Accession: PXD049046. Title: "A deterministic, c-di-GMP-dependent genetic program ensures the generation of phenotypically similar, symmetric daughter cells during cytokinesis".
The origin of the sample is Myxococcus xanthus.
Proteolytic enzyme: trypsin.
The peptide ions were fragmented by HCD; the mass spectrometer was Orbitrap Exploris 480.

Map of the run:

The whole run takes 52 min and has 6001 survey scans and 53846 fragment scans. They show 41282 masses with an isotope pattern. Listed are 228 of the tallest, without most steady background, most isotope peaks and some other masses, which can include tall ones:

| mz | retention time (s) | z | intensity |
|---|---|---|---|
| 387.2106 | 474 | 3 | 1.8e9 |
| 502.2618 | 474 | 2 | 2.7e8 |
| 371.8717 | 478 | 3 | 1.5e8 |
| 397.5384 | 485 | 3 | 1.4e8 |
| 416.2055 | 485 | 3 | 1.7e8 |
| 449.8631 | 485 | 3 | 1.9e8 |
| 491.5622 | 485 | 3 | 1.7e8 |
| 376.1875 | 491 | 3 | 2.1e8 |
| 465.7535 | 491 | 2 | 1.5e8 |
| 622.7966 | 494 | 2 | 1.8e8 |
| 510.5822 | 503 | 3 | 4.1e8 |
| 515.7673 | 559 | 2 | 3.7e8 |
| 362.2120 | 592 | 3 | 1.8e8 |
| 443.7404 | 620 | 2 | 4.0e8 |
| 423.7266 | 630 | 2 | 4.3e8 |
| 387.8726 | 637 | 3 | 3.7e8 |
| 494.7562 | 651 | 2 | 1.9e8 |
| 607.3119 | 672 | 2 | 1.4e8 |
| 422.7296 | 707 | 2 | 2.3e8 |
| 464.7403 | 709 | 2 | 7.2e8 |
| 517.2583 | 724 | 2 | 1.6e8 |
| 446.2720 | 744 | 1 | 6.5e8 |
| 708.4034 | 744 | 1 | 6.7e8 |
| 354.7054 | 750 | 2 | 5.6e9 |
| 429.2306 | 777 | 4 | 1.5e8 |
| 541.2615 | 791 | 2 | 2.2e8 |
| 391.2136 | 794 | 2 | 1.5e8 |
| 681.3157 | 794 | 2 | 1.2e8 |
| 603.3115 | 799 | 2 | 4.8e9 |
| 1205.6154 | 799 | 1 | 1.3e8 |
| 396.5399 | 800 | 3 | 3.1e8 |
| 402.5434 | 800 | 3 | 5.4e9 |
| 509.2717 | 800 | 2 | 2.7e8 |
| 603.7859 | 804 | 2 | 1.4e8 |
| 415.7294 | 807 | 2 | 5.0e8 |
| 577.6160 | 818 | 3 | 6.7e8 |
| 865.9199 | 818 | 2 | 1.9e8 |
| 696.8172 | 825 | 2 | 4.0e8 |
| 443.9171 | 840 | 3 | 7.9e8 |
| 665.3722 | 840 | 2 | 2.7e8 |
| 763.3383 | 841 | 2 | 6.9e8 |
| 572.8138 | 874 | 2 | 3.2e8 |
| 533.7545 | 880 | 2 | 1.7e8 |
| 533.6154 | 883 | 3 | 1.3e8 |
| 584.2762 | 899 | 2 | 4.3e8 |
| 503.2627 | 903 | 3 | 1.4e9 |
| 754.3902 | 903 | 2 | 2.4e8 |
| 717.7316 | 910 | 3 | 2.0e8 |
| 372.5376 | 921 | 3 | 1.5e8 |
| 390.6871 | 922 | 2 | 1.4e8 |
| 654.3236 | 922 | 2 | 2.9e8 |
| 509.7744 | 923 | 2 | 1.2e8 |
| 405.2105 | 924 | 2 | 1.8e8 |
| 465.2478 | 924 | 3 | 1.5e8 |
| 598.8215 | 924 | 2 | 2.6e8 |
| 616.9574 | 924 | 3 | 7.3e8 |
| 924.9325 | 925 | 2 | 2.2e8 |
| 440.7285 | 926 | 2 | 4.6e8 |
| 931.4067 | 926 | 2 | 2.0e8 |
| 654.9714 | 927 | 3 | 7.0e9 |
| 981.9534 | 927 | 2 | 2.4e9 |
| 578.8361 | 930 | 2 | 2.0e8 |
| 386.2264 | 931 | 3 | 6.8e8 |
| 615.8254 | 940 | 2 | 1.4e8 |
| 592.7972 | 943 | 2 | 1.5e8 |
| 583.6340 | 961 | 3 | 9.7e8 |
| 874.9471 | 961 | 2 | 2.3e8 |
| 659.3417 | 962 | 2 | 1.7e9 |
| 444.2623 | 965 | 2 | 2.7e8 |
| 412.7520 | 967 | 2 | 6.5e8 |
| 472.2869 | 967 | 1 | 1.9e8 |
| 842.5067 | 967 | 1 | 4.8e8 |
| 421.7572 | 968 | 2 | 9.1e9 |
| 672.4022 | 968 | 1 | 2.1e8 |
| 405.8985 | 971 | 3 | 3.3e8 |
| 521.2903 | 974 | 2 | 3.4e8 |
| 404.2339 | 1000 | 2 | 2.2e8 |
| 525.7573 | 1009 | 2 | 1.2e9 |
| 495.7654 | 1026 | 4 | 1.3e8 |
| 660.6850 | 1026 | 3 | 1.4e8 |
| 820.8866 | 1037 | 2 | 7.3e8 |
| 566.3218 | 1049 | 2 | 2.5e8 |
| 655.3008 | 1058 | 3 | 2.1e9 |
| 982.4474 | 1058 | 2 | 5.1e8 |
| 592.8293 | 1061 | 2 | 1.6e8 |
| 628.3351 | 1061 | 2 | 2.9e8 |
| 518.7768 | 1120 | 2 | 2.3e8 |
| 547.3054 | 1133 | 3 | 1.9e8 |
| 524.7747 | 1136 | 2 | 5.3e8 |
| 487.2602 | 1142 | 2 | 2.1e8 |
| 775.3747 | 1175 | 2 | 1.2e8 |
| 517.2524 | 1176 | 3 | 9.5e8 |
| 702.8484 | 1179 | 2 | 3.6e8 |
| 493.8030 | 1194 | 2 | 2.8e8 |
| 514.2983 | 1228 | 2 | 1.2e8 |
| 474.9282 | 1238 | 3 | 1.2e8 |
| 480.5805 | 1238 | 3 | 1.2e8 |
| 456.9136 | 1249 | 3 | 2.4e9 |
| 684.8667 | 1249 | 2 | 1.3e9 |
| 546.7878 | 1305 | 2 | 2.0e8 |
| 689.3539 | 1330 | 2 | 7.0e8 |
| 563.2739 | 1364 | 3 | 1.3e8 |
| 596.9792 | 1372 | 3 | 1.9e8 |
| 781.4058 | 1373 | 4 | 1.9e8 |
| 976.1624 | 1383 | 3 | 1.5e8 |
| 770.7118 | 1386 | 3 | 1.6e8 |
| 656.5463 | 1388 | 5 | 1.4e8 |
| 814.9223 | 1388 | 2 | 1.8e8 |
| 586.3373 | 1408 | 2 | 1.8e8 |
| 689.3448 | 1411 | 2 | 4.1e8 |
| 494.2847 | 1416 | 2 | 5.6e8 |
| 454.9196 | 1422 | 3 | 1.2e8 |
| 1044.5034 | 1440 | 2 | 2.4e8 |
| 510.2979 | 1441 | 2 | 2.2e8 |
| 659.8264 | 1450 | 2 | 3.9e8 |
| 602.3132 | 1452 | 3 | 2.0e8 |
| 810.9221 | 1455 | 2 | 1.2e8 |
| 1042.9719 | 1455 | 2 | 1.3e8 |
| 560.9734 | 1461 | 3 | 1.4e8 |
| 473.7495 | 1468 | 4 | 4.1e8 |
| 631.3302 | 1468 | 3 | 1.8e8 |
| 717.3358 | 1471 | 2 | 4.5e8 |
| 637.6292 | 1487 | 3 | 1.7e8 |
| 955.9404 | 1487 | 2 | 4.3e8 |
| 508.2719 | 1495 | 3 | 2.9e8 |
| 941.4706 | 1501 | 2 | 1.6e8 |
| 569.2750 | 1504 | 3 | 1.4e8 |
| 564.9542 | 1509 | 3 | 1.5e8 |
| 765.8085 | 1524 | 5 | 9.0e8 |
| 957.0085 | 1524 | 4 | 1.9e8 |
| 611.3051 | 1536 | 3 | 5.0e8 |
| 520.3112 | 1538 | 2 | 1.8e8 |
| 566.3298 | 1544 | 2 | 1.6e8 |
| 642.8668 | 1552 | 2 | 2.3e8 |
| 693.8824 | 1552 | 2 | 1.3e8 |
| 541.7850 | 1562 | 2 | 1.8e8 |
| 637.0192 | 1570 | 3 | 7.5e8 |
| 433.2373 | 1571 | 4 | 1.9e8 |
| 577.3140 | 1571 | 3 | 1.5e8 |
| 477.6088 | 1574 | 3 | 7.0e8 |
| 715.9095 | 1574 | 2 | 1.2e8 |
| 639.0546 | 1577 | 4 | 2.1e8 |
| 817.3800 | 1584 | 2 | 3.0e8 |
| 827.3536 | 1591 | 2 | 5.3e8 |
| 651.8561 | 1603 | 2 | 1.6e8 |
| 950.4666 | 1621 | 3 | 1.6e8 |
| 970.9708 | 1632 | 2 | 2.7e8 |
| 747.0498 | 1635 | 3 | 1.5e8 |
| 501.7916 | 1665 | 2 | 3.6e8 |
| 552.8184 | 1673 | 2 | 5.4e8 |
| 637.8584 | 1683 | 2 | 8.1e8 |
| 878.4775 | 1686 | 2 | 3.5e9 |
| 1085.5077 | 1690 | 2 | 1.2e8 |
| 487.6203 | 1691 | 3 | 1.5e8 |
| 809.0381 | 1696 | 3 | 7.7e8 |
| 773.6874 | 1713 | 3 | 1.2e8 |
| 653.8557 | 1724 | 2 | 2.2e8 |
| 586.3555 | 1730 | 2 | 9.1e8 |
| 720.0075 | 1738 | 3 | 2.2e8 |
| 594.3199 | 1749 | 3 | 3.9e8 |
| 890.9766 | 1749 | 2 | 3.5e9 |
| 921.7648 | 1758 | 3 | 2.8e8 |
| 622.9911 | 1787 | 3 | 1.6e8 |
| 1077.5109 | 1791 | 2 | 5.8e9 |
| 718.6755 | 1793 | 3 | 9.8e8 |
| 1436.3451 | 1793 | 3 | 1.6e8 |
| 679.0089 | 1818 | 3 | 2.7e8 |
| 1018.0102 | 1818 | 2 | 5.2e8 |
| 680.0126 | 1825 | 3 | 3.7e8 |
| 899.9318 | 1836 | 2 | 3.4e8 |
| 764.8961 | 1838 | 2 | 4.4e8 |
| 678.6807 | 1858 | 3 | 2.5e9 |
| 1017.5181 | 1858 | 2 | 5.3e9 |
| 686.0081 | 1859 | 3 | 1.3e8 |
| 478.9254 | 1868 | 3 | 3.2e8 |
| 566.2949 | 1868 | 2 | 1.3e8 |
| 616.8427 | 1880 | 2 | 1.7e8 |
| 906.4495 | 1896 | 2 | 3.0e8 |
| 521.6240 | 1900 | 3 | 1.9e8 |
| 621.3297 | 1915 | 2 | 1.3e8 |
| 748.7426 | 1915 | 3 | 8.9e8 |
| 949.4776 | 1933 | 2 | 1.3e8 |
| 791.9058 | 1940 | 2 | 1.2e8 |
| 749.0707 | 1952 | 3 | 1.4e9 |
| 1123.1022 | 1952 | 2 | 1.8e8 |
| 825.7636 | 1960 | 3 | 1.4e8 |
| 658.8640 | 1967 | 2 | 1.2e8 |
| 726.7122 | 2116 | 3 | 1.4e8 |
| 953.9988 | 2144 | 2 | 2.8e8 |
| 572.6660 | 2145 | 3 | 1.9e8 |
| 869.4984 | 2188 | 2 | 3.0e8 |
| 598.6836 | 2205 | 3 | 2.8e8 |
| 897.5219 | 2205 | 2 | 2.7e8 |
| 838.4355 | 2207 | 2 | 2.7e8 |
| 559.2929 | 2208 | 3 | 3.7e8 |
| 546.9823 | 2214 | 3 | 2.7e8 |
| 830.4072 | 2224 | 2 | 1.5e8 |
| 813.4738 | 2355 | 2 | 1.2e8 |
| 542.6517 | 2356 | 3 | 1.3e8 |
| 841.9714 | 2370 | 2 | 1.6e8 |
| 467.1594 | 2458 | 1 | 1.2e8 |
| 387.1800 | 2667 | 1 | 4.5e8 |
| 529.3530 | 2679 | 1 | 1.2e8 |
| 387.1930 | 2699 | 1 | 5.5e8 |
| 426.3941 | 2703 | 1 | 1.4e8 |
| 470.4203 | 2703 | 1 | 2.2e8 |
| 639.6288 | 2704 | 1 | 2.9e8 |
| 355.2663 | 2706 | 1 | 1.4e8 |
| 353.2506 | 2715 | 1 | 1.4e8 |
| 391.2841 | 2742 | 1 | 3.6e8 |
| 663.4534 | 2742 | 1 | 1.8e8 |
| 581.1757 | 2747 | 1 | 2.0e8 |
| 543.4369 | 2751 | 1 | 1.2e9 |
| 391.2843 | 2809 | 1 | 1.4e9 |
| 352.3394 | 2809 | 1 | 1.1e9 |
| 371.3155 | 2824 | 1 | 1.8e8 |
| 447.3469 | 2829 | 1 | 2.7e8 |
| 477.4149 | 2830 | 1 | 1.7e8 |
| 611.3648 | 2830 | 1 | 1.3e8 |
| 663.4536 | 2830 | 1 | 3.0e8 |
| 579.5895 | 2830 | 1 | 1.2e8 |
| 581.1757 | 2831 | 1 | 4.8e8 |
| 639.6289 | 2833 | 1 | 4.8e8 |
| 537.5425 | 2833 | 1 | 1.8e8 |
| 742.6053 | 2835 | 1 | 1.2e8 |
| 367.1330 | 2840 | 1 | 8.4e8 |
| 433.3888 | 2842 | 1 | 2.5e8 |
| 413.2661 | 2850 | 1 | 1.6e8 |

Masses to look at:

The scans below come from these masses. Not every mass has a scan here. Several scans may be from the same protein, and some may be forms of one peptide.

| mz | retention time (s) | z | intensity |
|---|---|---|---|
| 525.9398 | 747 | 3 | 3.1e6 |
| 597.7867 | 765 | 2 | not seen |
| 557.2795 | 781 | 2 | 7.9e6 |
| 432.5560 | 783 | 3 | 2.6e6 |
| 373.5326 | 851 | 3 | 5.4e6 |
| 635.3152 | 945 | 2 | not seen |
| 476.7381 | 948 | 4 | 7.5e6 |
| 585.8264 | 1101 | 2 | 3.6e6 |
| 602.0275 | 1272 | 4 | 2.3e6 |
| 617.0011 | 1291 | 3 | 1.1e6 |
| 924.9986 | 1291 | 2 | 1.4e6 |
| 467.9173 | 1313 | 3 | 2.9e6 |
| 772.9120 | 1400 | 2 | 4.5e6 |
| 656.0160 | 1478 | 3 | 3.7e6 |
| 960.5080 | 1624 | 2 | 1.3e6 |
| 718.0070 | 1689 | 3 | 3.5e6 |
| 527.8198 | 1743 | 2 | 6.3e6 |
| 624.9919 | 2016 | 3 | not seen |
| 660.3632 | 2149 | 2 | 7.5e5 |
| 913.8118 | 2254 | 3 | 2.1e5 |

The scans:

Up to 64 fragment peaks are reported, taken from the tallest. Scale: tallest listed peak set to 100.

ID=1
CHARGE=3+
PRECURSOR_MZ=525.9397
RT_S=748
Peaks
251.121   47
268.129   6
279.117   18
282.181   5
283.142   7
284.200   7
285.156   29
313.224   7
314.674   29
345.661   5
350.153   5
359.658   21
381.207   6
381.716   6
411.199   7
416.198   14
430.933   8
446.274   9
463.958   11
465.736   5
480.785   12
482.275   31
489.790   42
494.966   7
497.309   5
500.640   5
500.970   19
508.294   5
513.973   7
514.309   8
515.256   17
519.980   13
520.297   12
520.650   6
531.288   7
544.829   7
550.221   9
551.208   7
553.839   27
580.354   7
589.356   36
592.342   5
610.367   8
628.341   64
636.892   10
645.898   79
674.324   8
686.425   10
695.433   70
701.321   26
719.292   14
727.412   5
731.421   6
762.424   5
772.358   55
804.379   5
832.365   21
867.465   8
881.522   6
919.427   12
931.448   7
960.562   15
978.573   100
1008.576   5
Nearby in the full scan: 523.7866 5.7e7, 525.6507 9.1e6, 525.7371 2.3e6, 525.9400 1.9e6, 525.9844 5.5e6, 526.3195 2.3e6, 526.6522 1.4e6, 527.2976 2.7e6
Peptide: QAAC(cam)HPALVPGQQAK (probable, 90%)
Assigned peaks: 628.341 y(6), 314.674 y(6)^2, 359.658 b(7)-H2O^2, 719.292 b(7)-NH3, 416.198 b(8)-H2O^2, 550.221 b(5)-H2O, 531.288 y(5), 551.208 b(5)-NH3, 931.448 b(9)-NH3, 727.412 y(7), 1008.576 y(10), 465.736 b(9)-H2O^2

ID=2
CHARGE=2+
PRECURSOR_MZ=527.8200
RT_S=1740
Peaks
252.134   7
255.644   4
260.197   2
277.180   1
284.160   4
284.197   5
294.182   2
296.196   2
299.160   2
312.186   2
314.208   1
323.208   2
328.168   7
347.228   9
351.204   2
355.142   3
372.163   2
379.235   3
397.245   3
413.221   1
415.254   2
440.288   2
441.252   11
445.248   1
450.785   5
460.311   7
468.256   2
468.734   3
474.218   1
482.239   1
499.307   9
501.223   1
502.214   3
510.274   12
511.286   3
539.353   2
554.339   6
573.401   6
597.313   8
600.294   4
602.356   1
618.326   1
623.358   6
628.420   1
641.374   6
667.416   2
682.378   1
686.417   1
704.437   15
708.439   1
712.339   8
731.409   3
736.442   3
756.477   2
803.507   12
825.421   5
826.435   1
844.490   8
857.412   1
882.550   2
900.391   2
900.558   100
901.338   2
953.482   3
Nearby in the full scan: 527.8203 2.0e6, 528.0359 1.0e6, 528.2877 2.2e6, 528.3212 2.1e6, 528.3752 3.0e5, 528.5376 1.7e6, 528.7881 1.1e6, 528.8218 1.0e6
Peptide: GPPVMLISLK (secure, 99%)
Assigned peaks: 900.558 y(8), 704.437 y(6), 803.507 y(7), 441.252 int. PVML, 347.228 y(3), 499.307 y(9)^2, 252.134 b(3), 460.311 y(4), 328.168 int. PVM, 554.339 int. PVMLI, 573.401 y(5), 641.374 int. PVMLIS, 450.785 y(8)^2, 323.208 a(4), 260.197 y(2), 294.182 int. PPV, 296.196 int. LIS-H2O, 882.550 y(8)-H2O, 351.204 b(4), 314.208 int. LIS, 445.248 int. MLIS, 686.417 y(6)-H2O, 482.239 b(5)
Looks chimeric with: QGWFVKPTLVQLDSPTHR (4+, m/z 528.04): 372.163 b(3), 510.274 y(4), 597.313 y(5), 712.339 y(6), 825.421 y(7), 953.482 y(8)

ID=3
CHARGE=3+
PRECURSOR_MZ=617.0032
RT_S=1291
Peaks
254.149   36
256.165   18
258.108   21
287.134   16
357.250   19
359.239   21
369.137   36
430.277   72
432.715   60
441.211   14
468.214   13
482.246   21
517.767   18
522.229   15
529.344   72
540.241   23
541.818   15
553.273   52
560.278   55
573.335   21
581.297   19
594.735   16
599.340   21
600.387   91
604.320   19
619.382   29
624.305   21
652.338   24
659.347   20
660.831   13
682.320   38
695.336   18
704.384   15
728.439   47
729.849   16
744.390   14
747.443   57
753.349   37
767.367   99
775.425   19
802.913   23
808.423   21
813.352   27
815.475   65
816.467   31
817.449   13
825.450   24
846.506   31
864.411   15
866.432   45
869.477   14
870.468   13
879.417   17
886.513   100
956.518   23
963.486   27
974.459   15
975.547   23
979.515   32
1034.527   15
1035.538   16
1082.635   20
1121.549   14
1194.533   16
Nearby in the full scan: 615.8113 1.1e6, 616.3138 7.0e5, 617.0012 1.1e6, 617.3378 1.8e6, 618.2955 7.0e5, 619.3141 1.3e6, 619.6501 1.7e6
Peptide: VQGPQAADPVASQAVAIAR (secure, 99%)
Assigned peaks: 886.513 y(9), 767.367 b(8), 600.387 y(6), 529.344 y(5), 430.277 y(4), 815.475 y(8), 728.439 y(7), 963.486 b(10), 652.338 b(7), 802.913 y(17)-NH3^2, 359.239 y(3), 599.340 y(12)^2, 258.108 int. AAD, 1082.635 y(11), 581.297 b(6), 256.165 int. AIA, 1035.538 b(11)+i, 287.134 int. ASQ, 541.818 y(11)^2, 864.411 b(9), 1034.527 b(11), 1121.549 b(12), 869.477 y(9)-NH3

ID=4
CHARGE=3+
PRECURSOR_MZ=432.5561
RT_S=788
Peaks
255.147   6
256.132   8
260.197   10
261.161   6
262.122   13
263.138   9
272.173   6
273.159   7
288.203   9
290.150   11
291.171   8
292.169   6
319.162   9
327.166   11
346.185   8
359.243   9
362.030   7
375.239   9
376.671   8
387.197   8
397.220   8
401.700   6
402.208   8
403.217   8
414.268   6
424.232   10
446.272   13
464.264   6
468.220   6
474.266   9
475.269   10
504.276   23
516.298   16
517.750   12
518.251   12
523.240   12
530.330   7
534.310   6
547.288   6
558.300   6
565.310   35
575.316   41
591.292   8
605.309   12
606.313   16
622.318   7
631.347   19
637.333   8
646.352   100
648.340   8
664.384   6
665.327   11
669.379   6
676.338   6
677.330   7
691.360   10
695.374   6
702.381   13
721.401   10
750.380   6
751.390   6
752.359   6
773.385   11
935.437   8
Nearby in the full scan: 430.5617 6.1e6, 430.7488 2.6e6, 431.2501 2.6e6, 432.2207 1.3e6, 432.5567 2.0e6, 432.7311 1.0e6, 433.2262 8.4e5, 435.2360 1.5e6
Peptide: no confident match

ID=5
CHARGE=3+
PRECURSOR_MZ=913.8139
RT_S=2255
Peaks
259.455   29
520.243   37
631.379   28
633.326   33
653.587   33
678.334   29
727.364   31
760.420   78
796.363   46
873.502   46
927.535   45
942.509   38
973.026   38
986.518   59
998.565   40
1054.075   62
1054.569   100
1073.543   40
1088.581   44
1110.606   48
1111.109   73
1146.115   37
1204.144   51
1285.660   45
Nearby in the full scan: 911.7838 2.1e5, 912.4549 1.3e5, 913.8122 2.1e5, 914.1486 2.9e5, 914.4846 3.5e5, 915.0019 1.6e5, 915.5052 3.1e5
Peptide: AVYDAIYAATREEVVSQLEAGGSVLK (probable, 90%)
Assigned peaks: 1054.569 y(20)^2+i, 760.420 y(8), 1111.109 y(21)^2+i, 1054.075 y(20)^2, 1110.606 y(21)^2, 873.502 y(9), 1088.581 y(11), 1146.115 y(22)^2, 520.243 b(5), 633.326 b(6), 727.364 b(13)^2, 631.379 y(7)

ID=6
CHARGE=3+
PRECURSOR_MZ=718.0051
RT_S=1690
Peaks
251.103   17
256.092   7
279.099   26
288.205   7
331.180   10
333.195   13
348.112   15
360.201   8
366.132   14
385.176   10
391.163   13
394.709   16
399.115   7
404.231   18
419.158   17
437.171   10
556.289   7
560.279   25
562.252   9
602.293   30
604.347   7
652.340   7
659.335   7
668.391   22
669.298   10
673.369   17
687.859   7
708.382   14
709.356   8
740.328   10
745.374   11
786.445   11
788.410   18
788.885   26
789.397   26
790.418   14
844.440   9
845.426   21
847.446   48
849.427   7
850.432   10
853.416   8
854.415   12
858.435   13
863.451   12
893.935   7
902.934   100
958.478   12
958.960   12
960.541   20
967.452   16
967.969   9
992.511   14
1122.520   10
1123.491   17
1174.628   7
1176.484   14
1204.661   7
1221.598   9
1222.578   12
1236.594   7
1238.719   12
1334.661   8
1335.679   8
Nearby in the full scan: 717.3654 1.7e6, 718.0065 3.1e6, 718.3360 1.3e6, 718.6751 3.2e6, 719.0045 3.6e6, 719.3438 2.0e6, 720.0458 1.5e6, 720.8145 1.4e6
Peptide: FAEPMSDAEMEKLLAEQGR (secure, 99%)
Assigned peaks: 902.934 y(16)^2, 602.293 y(16)^3, 788.885 y(14)^2, 560.279 y(5), 673.369 y(6), 967.452 y(17)^2, 854.415 y(15)^2, 786.445 y(7), 745.374 y(13)^2, 740.328 b(13)^2, 360.201 y(3), 1174.628 y(10), 687.859 y(12)^2, 893.935 y(16)-H2O^2, 652.340 y(11)^2
Looks chimeric with: YDSAPATDGSGTALGWTVAWK (3+, m/z 718.68): 279.099 b(2), 333.195 y(2), 366.132 b(3), 404.231 y(3), 437.171 b(4), 604.347 y(5), 847.446 y(7)

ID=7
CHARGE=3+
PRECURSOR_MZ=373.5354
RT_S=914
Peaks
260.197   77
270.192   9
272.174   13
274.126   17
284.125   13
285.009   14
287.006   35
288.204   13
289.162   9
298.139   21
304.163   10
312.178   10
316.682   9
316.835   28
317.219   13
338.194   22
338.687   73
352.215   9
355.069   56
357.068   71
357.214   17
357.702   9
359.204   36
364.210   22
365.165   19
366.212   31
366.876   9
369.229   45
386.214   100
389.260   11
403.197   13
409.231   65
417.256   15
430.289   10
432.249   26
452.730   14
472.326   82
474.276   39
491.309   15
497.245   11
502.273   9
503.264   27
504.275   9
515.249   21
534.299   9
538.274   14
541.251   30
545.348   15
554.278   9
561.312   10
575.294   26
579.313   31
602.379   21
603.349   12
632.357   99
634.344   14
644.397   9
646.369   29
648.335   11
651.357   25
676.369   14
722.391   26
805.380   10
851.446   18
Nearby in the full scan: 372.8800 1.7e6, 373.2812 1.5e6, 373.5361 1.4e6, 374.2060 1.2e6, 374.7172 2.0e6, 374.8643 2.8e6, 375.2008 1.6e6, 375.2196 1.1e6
Peptide: LGPEALEPHR (probable, 90%)
Assigned peaks: 409.231 y(3), 316.835 y(8)^3, 503.264 y(9)^2, 722.391 y(6), 651.357 y(5), 851.446 y(7), 538.274 y(4), 312.178 y(2)

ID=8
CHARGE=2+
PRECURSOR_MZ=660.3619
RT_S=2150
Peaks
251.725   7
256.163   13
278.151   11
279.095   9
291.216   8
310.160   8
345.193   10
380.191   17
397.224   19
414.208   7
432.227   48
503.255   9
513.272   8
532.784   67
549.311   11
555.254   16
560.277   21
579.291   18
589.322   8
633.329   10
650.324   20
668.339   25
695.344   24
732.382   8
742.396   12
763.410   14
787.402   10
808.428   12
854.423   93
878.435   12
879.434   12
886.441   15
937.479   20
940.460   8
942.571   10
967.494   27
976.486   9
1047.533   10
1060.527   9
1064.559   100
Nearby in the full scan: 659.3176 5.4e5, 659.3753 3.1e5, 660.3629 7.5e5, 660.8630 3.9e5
Peptide: AALPIWLNYMK (secure, 99%)
Assigned peaks: 1064.559 y(8), 854.423 y(6), 532.784 y(8)^2, 967.494 y(7), 668.339 y(5), 555.254 y(4), 256.163 b(3), 278.151 y(2), 1047.533 y(8)-NH3, 589.322 y(9)^2, 414.208 int. WLN
Looks chimeric with: IHEPFALEYDLAFPGMK (3+, m/z 660.00): 380.191 b(3), 432.227 y(4), 579.291 y(5), 650.324 y(6), 695.344 b(6), 763.410 y(7), 808.428 b(7), 878.435 y(8)

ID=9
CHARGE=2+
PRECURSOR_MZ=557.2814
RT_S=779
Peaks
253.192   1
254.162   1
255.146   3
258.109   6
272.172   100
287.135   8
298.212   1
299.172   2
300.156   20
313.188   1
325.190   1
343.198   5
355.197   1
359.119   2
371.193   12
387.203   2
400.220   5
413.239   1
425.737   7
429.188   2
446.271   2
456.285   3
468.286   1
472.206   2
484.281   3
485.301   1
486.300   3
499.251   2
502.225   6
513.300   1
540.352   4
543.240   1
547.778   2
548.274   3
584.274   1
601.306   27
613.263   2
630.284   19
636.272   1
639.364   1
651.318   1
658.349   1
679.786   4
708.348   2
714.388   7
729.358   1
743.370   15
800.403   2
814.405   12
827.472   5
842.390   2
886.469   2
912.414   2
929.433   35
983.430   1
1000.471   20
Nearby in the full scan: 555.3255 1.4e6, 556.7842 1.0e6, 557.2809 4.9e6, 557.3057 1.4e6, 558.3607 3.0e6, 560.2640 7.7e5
Peptide: IADALQDDPR (secure, 99%)
Assigned peaks: 272.172 y(2), 929.433 y(8), 300.156 b(3), 1000.471 y(9), 630.284 y(5), 743.370 y(6), 371.193 b(4), 814.405 y(7), 502.225 y(4), 258.109 int. ADA, 343.198 a(4), 456.285 a(5), 255.146 y(2)-NH3, 548.274 parent-H2O^2, 484.281 b(5), 472.206 int. LQDD, 387.203 y(3), 359.119 int. QDD, 613.263 y(5)-NH3, 842.390 b(8), 912.414 y(8)-NH3, 254.162 y(2)-H2O, 313.188 int. ALQ

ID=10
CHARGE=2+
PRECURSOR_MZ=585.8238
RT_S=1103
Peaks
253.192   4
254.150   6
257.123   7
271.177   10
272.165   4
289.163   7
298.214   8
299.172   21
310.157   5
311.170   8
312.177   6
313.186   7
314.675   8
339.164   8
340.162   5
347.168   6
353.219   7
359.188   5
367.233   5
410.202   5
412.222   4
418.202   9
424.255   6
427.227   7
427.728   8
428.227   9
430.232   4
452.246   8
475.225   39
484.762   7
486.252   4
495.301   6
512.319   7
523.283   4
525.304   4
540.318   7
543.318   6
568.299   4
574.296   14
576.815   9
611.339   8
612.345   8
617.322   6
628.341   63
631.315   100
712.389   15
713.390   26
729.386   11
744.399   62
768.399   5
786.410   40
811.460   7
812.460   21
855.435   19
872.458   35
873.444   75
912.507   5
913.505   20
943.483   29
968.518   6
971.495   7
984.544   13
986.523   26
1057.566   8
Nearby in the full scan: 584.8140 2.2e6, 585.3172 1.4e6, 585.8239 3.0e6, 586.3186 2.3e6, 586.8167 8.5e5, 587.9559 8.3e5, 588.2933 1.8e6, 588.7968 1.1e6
Peptide: LALSGTPIENR (uncertain, 45%) / LALSGTPLENR (uncertain, 45%)
I/L variants: identical fragment masses.
Assigned peaks for the leading candidate: 873.444 y(8), 628.341 y(5), 786.410 y(7), 986.523 y(9), 855.435 y(8)-H2O, 729.386 y(6), 576.815 parent-H2O^2, 418.202 y(3), 428.227 y(8)-H2O^2, 298.214 b(3), 314.675 y(5)^2, 1057.566 y(10), 289.163 y(2), 484.762 y(9)-H2O^2, 424.255 b(5)-H2O, 968.518 y(9)-H2O, 543.318 b(6), 367.233 b(4)-H2O, 768.399 y(7)-H2O, 525.304 b(6)-H2O
Looks chimeric with: GGLAQLGVGAGDR (2+, m/z 585.81): 299.172 b(4), 347.168 y(3), 427.227 b(5), 475.225 y(5), 540.318 b(6), 574.296 y(6), 631.315 y(7), 744.399 y(8), 872.458 y(9)

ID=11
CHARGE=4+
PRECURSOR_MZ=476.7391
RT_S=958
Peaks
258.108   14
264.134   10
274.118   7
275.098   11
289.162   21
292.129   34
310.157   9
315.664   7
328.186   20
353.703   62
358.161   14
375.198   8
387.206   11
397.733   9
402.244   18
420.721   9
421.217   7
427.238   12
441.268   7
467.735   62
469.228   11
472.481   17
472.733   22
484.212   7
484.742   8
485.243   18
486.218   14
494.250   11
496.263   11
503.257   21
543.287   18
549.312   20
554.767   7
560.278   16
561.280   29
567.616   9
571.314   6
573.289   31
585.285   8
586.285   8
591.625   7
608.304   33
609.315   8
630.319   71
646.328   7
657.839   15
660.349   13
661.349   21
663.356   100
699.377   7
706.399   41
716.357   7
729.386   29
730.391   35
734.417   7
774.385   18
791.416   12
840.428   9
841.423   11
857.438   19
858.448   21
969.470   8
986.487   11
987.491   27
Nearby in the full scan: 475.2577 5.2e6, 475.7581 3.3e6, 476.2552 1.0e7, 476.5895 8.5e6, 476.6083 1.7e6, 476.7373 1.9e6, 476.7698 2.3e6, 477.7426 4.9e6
Peptide: WARPVADNHK(bio)GAAER (uncertain, 40%)
Assigned peaks: 573.289 y(14)^3, 472.733 parent-NH3^4+i, 503.257 y(5), 485.243 y(5)-H2O, 472.481 parent-NH3^4, 494.250 b(4)-NH3, 375.198 y(3), 554.767 y(8)^2

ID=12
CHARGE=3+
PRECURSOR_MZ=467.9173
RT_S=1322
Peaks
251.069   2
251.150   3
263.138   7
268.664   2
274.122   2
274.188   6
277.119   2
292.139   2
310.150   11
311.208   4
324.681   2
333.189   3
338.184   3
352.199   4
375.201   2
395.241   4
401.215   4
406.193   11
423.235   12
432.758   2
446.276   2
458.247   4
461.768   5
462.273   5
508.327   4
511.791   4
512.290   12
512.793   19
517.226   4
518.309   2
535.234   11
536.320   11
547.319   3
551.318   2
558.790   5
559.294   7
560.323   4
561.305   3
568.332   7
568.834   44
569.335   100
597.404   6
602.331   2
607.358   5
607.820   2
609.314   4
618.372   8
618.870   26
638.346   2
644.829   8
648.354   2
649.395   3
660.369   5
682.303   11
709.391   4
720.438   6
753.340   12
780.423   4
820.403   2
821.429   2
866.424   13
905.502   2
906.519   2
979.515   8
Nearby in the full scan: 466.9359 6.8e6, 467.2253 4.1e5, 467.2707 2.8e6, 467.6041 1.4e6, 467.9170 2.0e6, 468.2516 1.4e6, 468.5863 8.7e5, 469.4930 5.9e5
Peptide: IATHILAFEGDSK (secure, 99%)
Assigned peaks: 866.424 y(8), 753.340 y(7), 423.235 b(4), 535.234 y(5), 536.320 b(5), 682.303 y(6), 310.150 int. ATH, 406.193 y(4), 644.829 y(12)^2, 979.515 y(9), 559.294 y(10)^2+i, 720.438 b(7), 558.790 y(10)^2, 395.241 a(4), 609.314 y(11)^2, 508.327 a(5), 517.226 y(5)-H2O, 352.199 int. THI, 649.395 b(6), 292.139 int. ATH-H2O, 518.309 b(5)-H2O, 268.664 b(5)^2

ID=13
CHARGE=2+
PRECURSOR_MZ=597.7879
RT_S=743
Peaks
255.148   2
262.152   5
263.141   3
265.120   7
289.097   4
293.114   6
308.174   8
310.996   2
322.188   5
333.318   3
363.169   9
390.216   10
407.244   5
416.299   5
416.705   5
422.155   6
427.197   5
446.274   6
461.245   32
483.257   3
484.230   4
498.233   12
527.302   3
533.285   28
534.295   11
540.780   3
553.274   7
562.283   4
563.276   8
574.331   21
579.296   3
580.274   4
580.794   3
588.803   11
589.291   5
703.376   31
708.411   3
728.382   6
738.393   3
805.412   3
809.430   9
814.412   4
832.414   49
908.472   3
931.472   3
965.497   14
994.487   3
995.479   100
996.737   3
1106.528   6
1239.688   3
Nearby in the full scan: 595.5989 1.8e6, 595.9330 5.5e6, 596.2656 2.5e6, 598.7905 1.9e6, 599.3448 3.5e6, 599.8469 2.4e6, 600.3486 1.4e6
Peptide: AQYEEIAQRS (secure, 99%)
Assigned peaks: 995.479 y(8), 832.414 y(7), 461.245 y(4), 703.376 y(6), 574.331 y(5), 390.216 y(3), 363.169 b(3), 265.120 int. YE-CO, 553.274 y(9)-H2O^2, 422.155 int. YEE, 293.114 int. YE, 1106.528 y(9)-NH3, 262.152 y(2), 416.705 y(7)^2, 814.412 y(7)-H2O, 562.283 y(9)^2

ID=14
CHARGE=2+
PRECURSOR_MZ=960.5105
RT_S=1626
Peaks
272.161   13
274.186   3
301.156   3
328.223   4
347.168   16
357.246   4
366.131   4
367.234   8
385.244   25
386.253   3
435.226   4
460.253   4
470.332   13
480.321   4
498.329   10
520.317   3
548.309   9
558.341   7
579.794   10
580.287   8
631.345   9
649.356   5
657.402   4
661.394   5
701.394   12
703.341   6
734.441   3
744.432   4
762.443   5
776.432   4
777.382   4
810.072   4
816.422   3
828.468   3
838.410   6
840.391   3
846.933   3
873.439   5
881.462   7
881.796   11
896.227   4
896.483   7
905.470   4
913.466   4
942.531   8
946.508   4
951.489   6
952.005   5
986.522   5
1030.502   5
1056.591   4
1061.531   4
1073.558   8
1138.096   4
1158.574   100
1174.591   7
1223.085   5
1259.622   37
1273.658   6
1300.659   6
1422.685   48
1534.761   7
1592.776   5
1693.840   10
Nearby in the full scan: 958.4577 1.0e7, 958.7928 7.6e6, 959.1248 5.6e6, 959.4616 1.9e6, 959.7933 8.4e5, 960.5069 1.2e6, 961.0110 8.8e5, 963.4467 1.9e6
Peptide: LITGIYTPTSGDLQIN(deam)GR (probable, 95%)
Assigned peaks: 1158.574 y(11), 1422.685 y(13), 1259.622 y(12), 385.244 b(4), 347.168 y(3), 470.332 a(5), 272.161 int. ITG, 701.394 y(6), 498.329 b(5), 579.794 y(11)^2, 1693.840 y(16), 367.234 b(4)-H2O, 942.531 b(9)-H2O, 703.341 y(13)-NH3^2, 838.410 y(16)-H2O^2, 873.439 y(8), 1592.776 y(15), 661.394 b(6), 762.443 b(7), 1061.531 y(10), 480.321 b(5)-H2O, 328.223 b(3), 435.226 int. TGIY, 744.432 b(7)-H2O, 460.253 y(4), 734.441 a(7), 816.422 y(7)

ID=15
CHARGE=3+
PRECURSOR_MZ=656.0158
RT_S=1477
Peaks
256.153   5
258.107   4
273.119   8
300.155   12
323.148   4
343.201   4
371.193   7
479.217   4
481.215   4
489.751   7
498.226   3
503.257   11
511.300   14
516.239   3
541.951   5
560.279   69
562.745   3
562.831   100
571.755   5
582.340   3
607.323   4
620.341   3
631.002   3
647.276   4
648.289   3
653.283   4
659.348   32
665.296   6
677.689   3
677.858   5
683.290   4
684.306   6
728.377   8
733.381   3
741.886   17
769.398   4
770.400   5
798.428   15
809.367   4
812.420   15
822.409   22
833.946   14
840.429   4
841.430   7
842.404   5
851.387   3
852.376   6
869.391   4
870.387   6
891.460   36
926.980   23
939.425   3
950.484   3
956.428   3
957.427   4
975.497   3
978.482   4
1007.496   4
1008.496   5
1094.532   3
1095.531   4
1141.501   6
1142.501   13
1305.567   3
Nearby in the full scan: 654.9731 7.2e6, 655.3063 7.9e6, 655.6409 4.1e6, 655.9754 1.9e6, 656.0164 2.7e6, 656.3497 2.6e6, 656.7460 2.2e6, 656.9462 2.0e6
Peptide: IADALQDDPRLNQVLER (secure, 99%)
Assigned peaks: 562.831 y(9)^2, 891.460 y(15)^2, 926.980 y(16)^2, 741.886 y(12)^2, 798.428 y(13)^2, 833.946 y(14)^2, 300.155 b(3), 371.193 b(4), 677.858 y(11)^2, 258.107 int. ADA, 620.341 y(10)^2
Looks chimeric with: NAHSATTWSGQYVGGAEAR (3+, m/z 654.97): 323.148 b(3), 481.215 b(5), 503.257 y(5), 560.279 y(6), 659.348 y(7), 822.409 y(8), 869.391 b(8), 956.428 b(9), 1007.496 y(10), 1141.501 b(11)

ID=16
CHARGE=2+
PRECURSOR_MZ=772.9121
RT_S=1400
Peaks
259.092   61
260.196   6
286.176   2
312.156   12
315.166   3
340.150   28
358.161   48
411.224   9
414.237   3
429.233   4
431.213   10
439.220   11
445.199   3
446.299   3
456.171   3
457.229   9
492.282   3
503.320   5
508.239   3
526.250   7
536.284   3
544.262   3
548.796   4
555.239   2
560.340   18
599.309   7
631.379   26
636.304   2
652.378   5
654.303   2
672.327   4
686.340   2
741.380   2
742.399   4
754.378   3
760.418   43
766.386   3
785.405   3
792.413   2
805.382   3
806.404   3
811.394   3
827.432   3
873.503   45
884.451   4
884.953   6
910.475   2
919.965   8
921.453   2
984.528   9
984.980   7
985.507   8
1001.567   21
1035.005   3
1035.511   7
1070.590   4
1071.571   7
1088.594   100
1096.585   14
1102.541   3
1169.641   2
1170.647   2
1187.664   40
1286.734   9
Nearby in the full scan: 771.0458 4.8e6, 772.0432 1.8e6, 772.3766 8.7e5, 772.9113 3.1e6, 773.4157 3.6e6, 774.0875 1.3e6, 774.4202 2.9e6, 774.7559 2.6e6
Against scan 5, the neutral mass is about 1194.61 Da lighter. Recurring here: scan 5's y(7), y(8), y(9) and y(11).
Peptide: EEVVSQLEAGGSVLK (secure, 99%)
Assigned peaks: 1088.594 y(11), 259.092 b(2), 358.161 b(3), 873.503 y(9), 760.418 y(8), 1187.664 y(12), 340.150 b(3)-H2O, 631.379 y(7), 1001.567 y(10), 560.340 y(6), 439.220 b(4)-H2O, 1286.734 y(13), 457.229 b(4), 984.528 y(10)-NH3, 526.250 b(5)-H2O, 1071.571 y(11)-NH3, 260.196 y(2), 503.320 y(5), 1070.590 y(11)-H2O, 429.233 a(4), 672.327 b(6), 544.262 b(5), 536.284 y(11)-NH3^2, 785.405 b(7), 492.282 y(10)-H2O^2, 446.299 y(4), 414.237 int. VVSQ, 315.166 int. VSQ, 286.176 int. VVS, 1170.647 y(12)-NH3, 654.303 b(6)-H2O

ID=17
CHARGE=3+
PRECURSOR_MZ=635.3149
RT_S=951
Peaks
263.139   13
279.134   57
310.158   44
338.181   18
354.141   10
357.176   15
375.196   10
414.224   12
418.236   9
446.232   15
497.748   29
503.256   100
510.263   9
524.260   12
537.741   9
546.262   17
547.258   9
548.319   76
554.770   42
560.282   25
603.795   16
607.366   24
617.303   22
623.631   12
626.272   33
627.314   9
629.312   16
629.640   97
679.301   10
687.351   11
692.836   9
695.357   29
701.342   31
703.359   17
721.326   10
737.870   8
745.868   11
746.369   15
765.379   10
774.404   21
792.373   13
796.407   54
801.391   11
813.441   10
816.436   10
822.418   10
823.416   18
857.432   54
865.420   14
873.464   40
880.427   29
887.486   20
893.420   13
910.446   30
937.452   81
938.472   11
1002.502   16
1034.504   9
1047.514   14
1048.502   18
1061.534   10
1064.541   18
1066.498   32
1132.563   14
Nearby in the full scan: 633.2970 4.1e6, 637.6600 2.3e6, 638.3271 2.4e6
Peptide: WARPVADNHK(bio)GAAER (probable, 90%)
Assigned peaks: 503.256 y(5), 629.640 parent-NH3^3, 796.407 b(7), 857.432 y(6), 554.770 y(8)^2, 701.342 b(10)^2, 910.446 b(8), 497.748 y(7)^2, 546.262 y(8)-NH3^2, 629.312 parent-H2O^3, 446.232 y(4), 746.369 y(12)^2+i, 865.420 b(14)^2, 1047.514 b(9), 792.373 b(13)-NH3^2, 893.420 b(8)-NH3, 524.260 b(9)^2, 414.224 b(3), 745.868 y(12)^2, 765.379 b(12)^2, 375.196 y(3), 692.836 b(10)-NH3^2

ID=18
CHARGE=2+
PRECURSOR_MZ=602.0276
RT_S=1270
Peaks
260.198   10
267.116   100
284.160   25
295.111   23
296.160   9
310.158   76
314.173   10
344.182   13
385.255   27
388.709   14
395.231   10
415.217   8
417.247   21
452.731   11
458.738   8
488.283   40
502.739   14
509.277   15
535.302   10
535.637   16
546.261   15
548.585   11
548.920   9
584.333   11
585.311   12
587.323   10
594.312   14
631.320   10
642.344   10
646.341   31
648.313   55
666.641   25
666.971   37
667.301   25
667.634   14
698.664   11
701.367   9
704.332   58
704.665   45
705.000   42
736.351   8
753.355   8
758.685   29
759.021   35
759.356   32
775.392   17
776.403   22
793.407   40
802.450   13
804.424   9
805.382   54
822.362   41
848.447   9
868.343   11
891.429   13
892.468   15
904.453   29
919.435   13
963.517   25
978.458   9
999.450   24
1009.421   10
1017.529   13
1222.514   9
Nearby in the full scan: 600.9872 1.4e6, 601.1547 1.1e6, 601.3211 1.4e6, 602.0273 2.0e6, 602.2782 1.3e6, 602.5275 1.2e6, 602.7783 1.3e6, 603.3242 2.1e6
Peptide: unidentified

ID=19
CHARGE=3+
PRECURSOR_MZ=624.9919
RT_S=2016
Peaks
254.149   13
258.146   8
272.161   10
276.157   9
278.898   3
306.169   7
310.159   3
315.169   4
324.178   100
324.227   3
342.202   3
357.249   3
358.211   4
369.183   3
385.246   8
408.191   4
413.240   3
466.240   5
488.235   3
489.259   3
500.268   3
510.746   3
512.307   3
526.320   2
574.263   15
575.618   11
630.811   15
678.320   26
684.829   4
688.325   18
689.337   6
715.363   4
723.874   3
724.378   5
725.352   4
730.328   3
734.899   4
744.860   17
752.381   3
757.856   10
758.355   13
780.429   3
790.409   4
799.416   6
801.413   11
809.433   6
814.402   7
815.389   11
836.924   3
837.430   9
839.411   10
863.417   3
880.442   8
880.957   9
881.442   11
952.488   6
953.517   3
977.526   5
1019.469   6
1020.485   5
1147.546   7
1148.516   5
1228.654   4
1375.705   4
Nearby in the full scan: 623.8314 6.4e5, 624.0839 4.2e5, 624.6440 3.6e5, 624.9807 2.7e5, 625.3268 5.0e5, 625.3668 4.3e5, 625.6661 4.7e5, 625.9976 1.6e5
Peptide: ISALLDLGAGFHPDFSGR (secure, 99%)
Assigned peaks: 678.320 y(6), 688.325 y(13)^2, 744.860 y(14)^2, 630.811 y(12)^2, 574.263 y(11)^2, 254.149 b(3)-H2O, 815.389 y(7), 801.413 y(15)^2, 272.161 b(3), 385.246 b(4), 880.442 y(17)^2, 1147.546 y(11), 1019.469 y(9), 466.240 y(4), 408.191 y(7)^2, 836.924 y(16)^2, 357.249 a(4), 413.240 int. ALLD, 342.202 int. LLD
Looks chimeric with: FPLFGDLTEHLNPDEK (3+, m/z 624.64): 276.157 y(2), 358.211 b(3), 488.235 y(4), 715.363 y(6), 790.409 b(7)

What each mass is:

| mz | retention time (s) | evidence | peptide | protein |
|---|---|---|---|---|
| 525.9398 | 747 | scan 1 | QAAC(cam)HPALVPGQQAK | SNF2/helicase domain protein (Q1DA44) |
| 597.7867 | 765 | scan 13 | AQYEEIAQRS | KRT2 of Homo sapiens (or a close relative), a contaminant |
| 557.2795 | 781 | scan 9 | IADALQDDPR | Uncharacterized protein (A0A4Y6DDE8) |
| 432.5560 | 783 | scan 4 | unknown | - |
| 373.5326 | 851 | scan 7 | LGPEALEPHR | mac1 |
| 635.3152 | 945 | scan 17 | WARPVADNHK(bio)GAAER | SNF2/helicase domain protein (Q1DA44) |
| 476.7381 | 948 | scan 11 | WARPVADNHK(bio)GAAER (only a guess) | SNF2/helicase domain protein (Q1DA44), if the peptide is right |
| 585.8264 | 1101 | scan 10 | LALSGTPIENR (I or L uncertain) | SNF2/helicase domain protein (Q1DA44) |
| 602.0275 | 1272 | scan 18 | unknown | - |
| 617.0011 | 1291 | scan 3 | VQGPQAADPVASQAVAIAR | Uncharacterized protein (A0A4Y6DDE8) |
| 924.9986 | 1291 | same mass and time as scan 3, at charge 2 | VQGPQAADPVASQAVAIAR | Uncharacterized protein (A0A4Y6DDE8) |
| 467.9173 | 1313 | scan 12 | IATHILAFEGDSK | mac1 |
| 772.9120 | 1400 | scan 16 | EEVVSQLEAGGSVLK | SNF2/helicase domain protein (Q1DA44) |
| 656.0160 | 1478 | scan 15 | IADALQDDPRLNQVLER | Uncharacterized protein (A0A4Y6DDE8) |
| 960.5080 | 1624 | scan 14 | LITGIYTPTSGDLQIN(deam)GR | rfbB |
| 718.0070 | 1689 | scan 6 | FAEPMSDAEMEKLLAEQGR | mac1 |
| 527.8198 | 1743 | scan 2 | GPPVMLISLK | SNF2/helicase domain protein (Q1DA44) |
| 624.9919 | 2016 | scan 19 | ISALLDLGAGFHPDFSGR | rfbB |
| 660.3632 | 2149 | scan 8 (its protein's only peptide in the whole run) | AALPIWLNYMK | Penicillin-binding protein 1A (A0A7Y4IFY5) (rests on one peptide) |
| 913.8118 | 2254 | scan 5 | AVYDAIYAATREEVVSQLEAGGSVLK | SNF2/helicase domain protein (Q1DA44) |

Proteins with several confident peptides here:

- Scans 1, 2, 5, 10, 16 and 17: 6 peptides of SNF2/helicase domain protein (MXAN_2258, Q1DA44). These scans cover residues 700-710, 736-750, 789-814, 824-838 and 906-915 of its 1006 residues. Scan 11 may belong here too.
- Scans 3, 9 and 15: 3 peptides of Uncharacterized protein (BHS09_11690, A0A4Y6DDE8). These scans cover residues 54-72 and 109-125 of its 131 residues.
- Scans 6, 7 and 12: 3 peptides of Energy-dependent translational throttle protein EttA (mac1, Q1DEU5). These scans cover residues 111-129, 510-522 and 541-550 of its 559 residues.
- Scans 14 and 19: 2 peptides of O-antigen export system ATP-binding protein RfbB (rfbB, Q50863). These scans cover residues 81-116 of its 437 residues.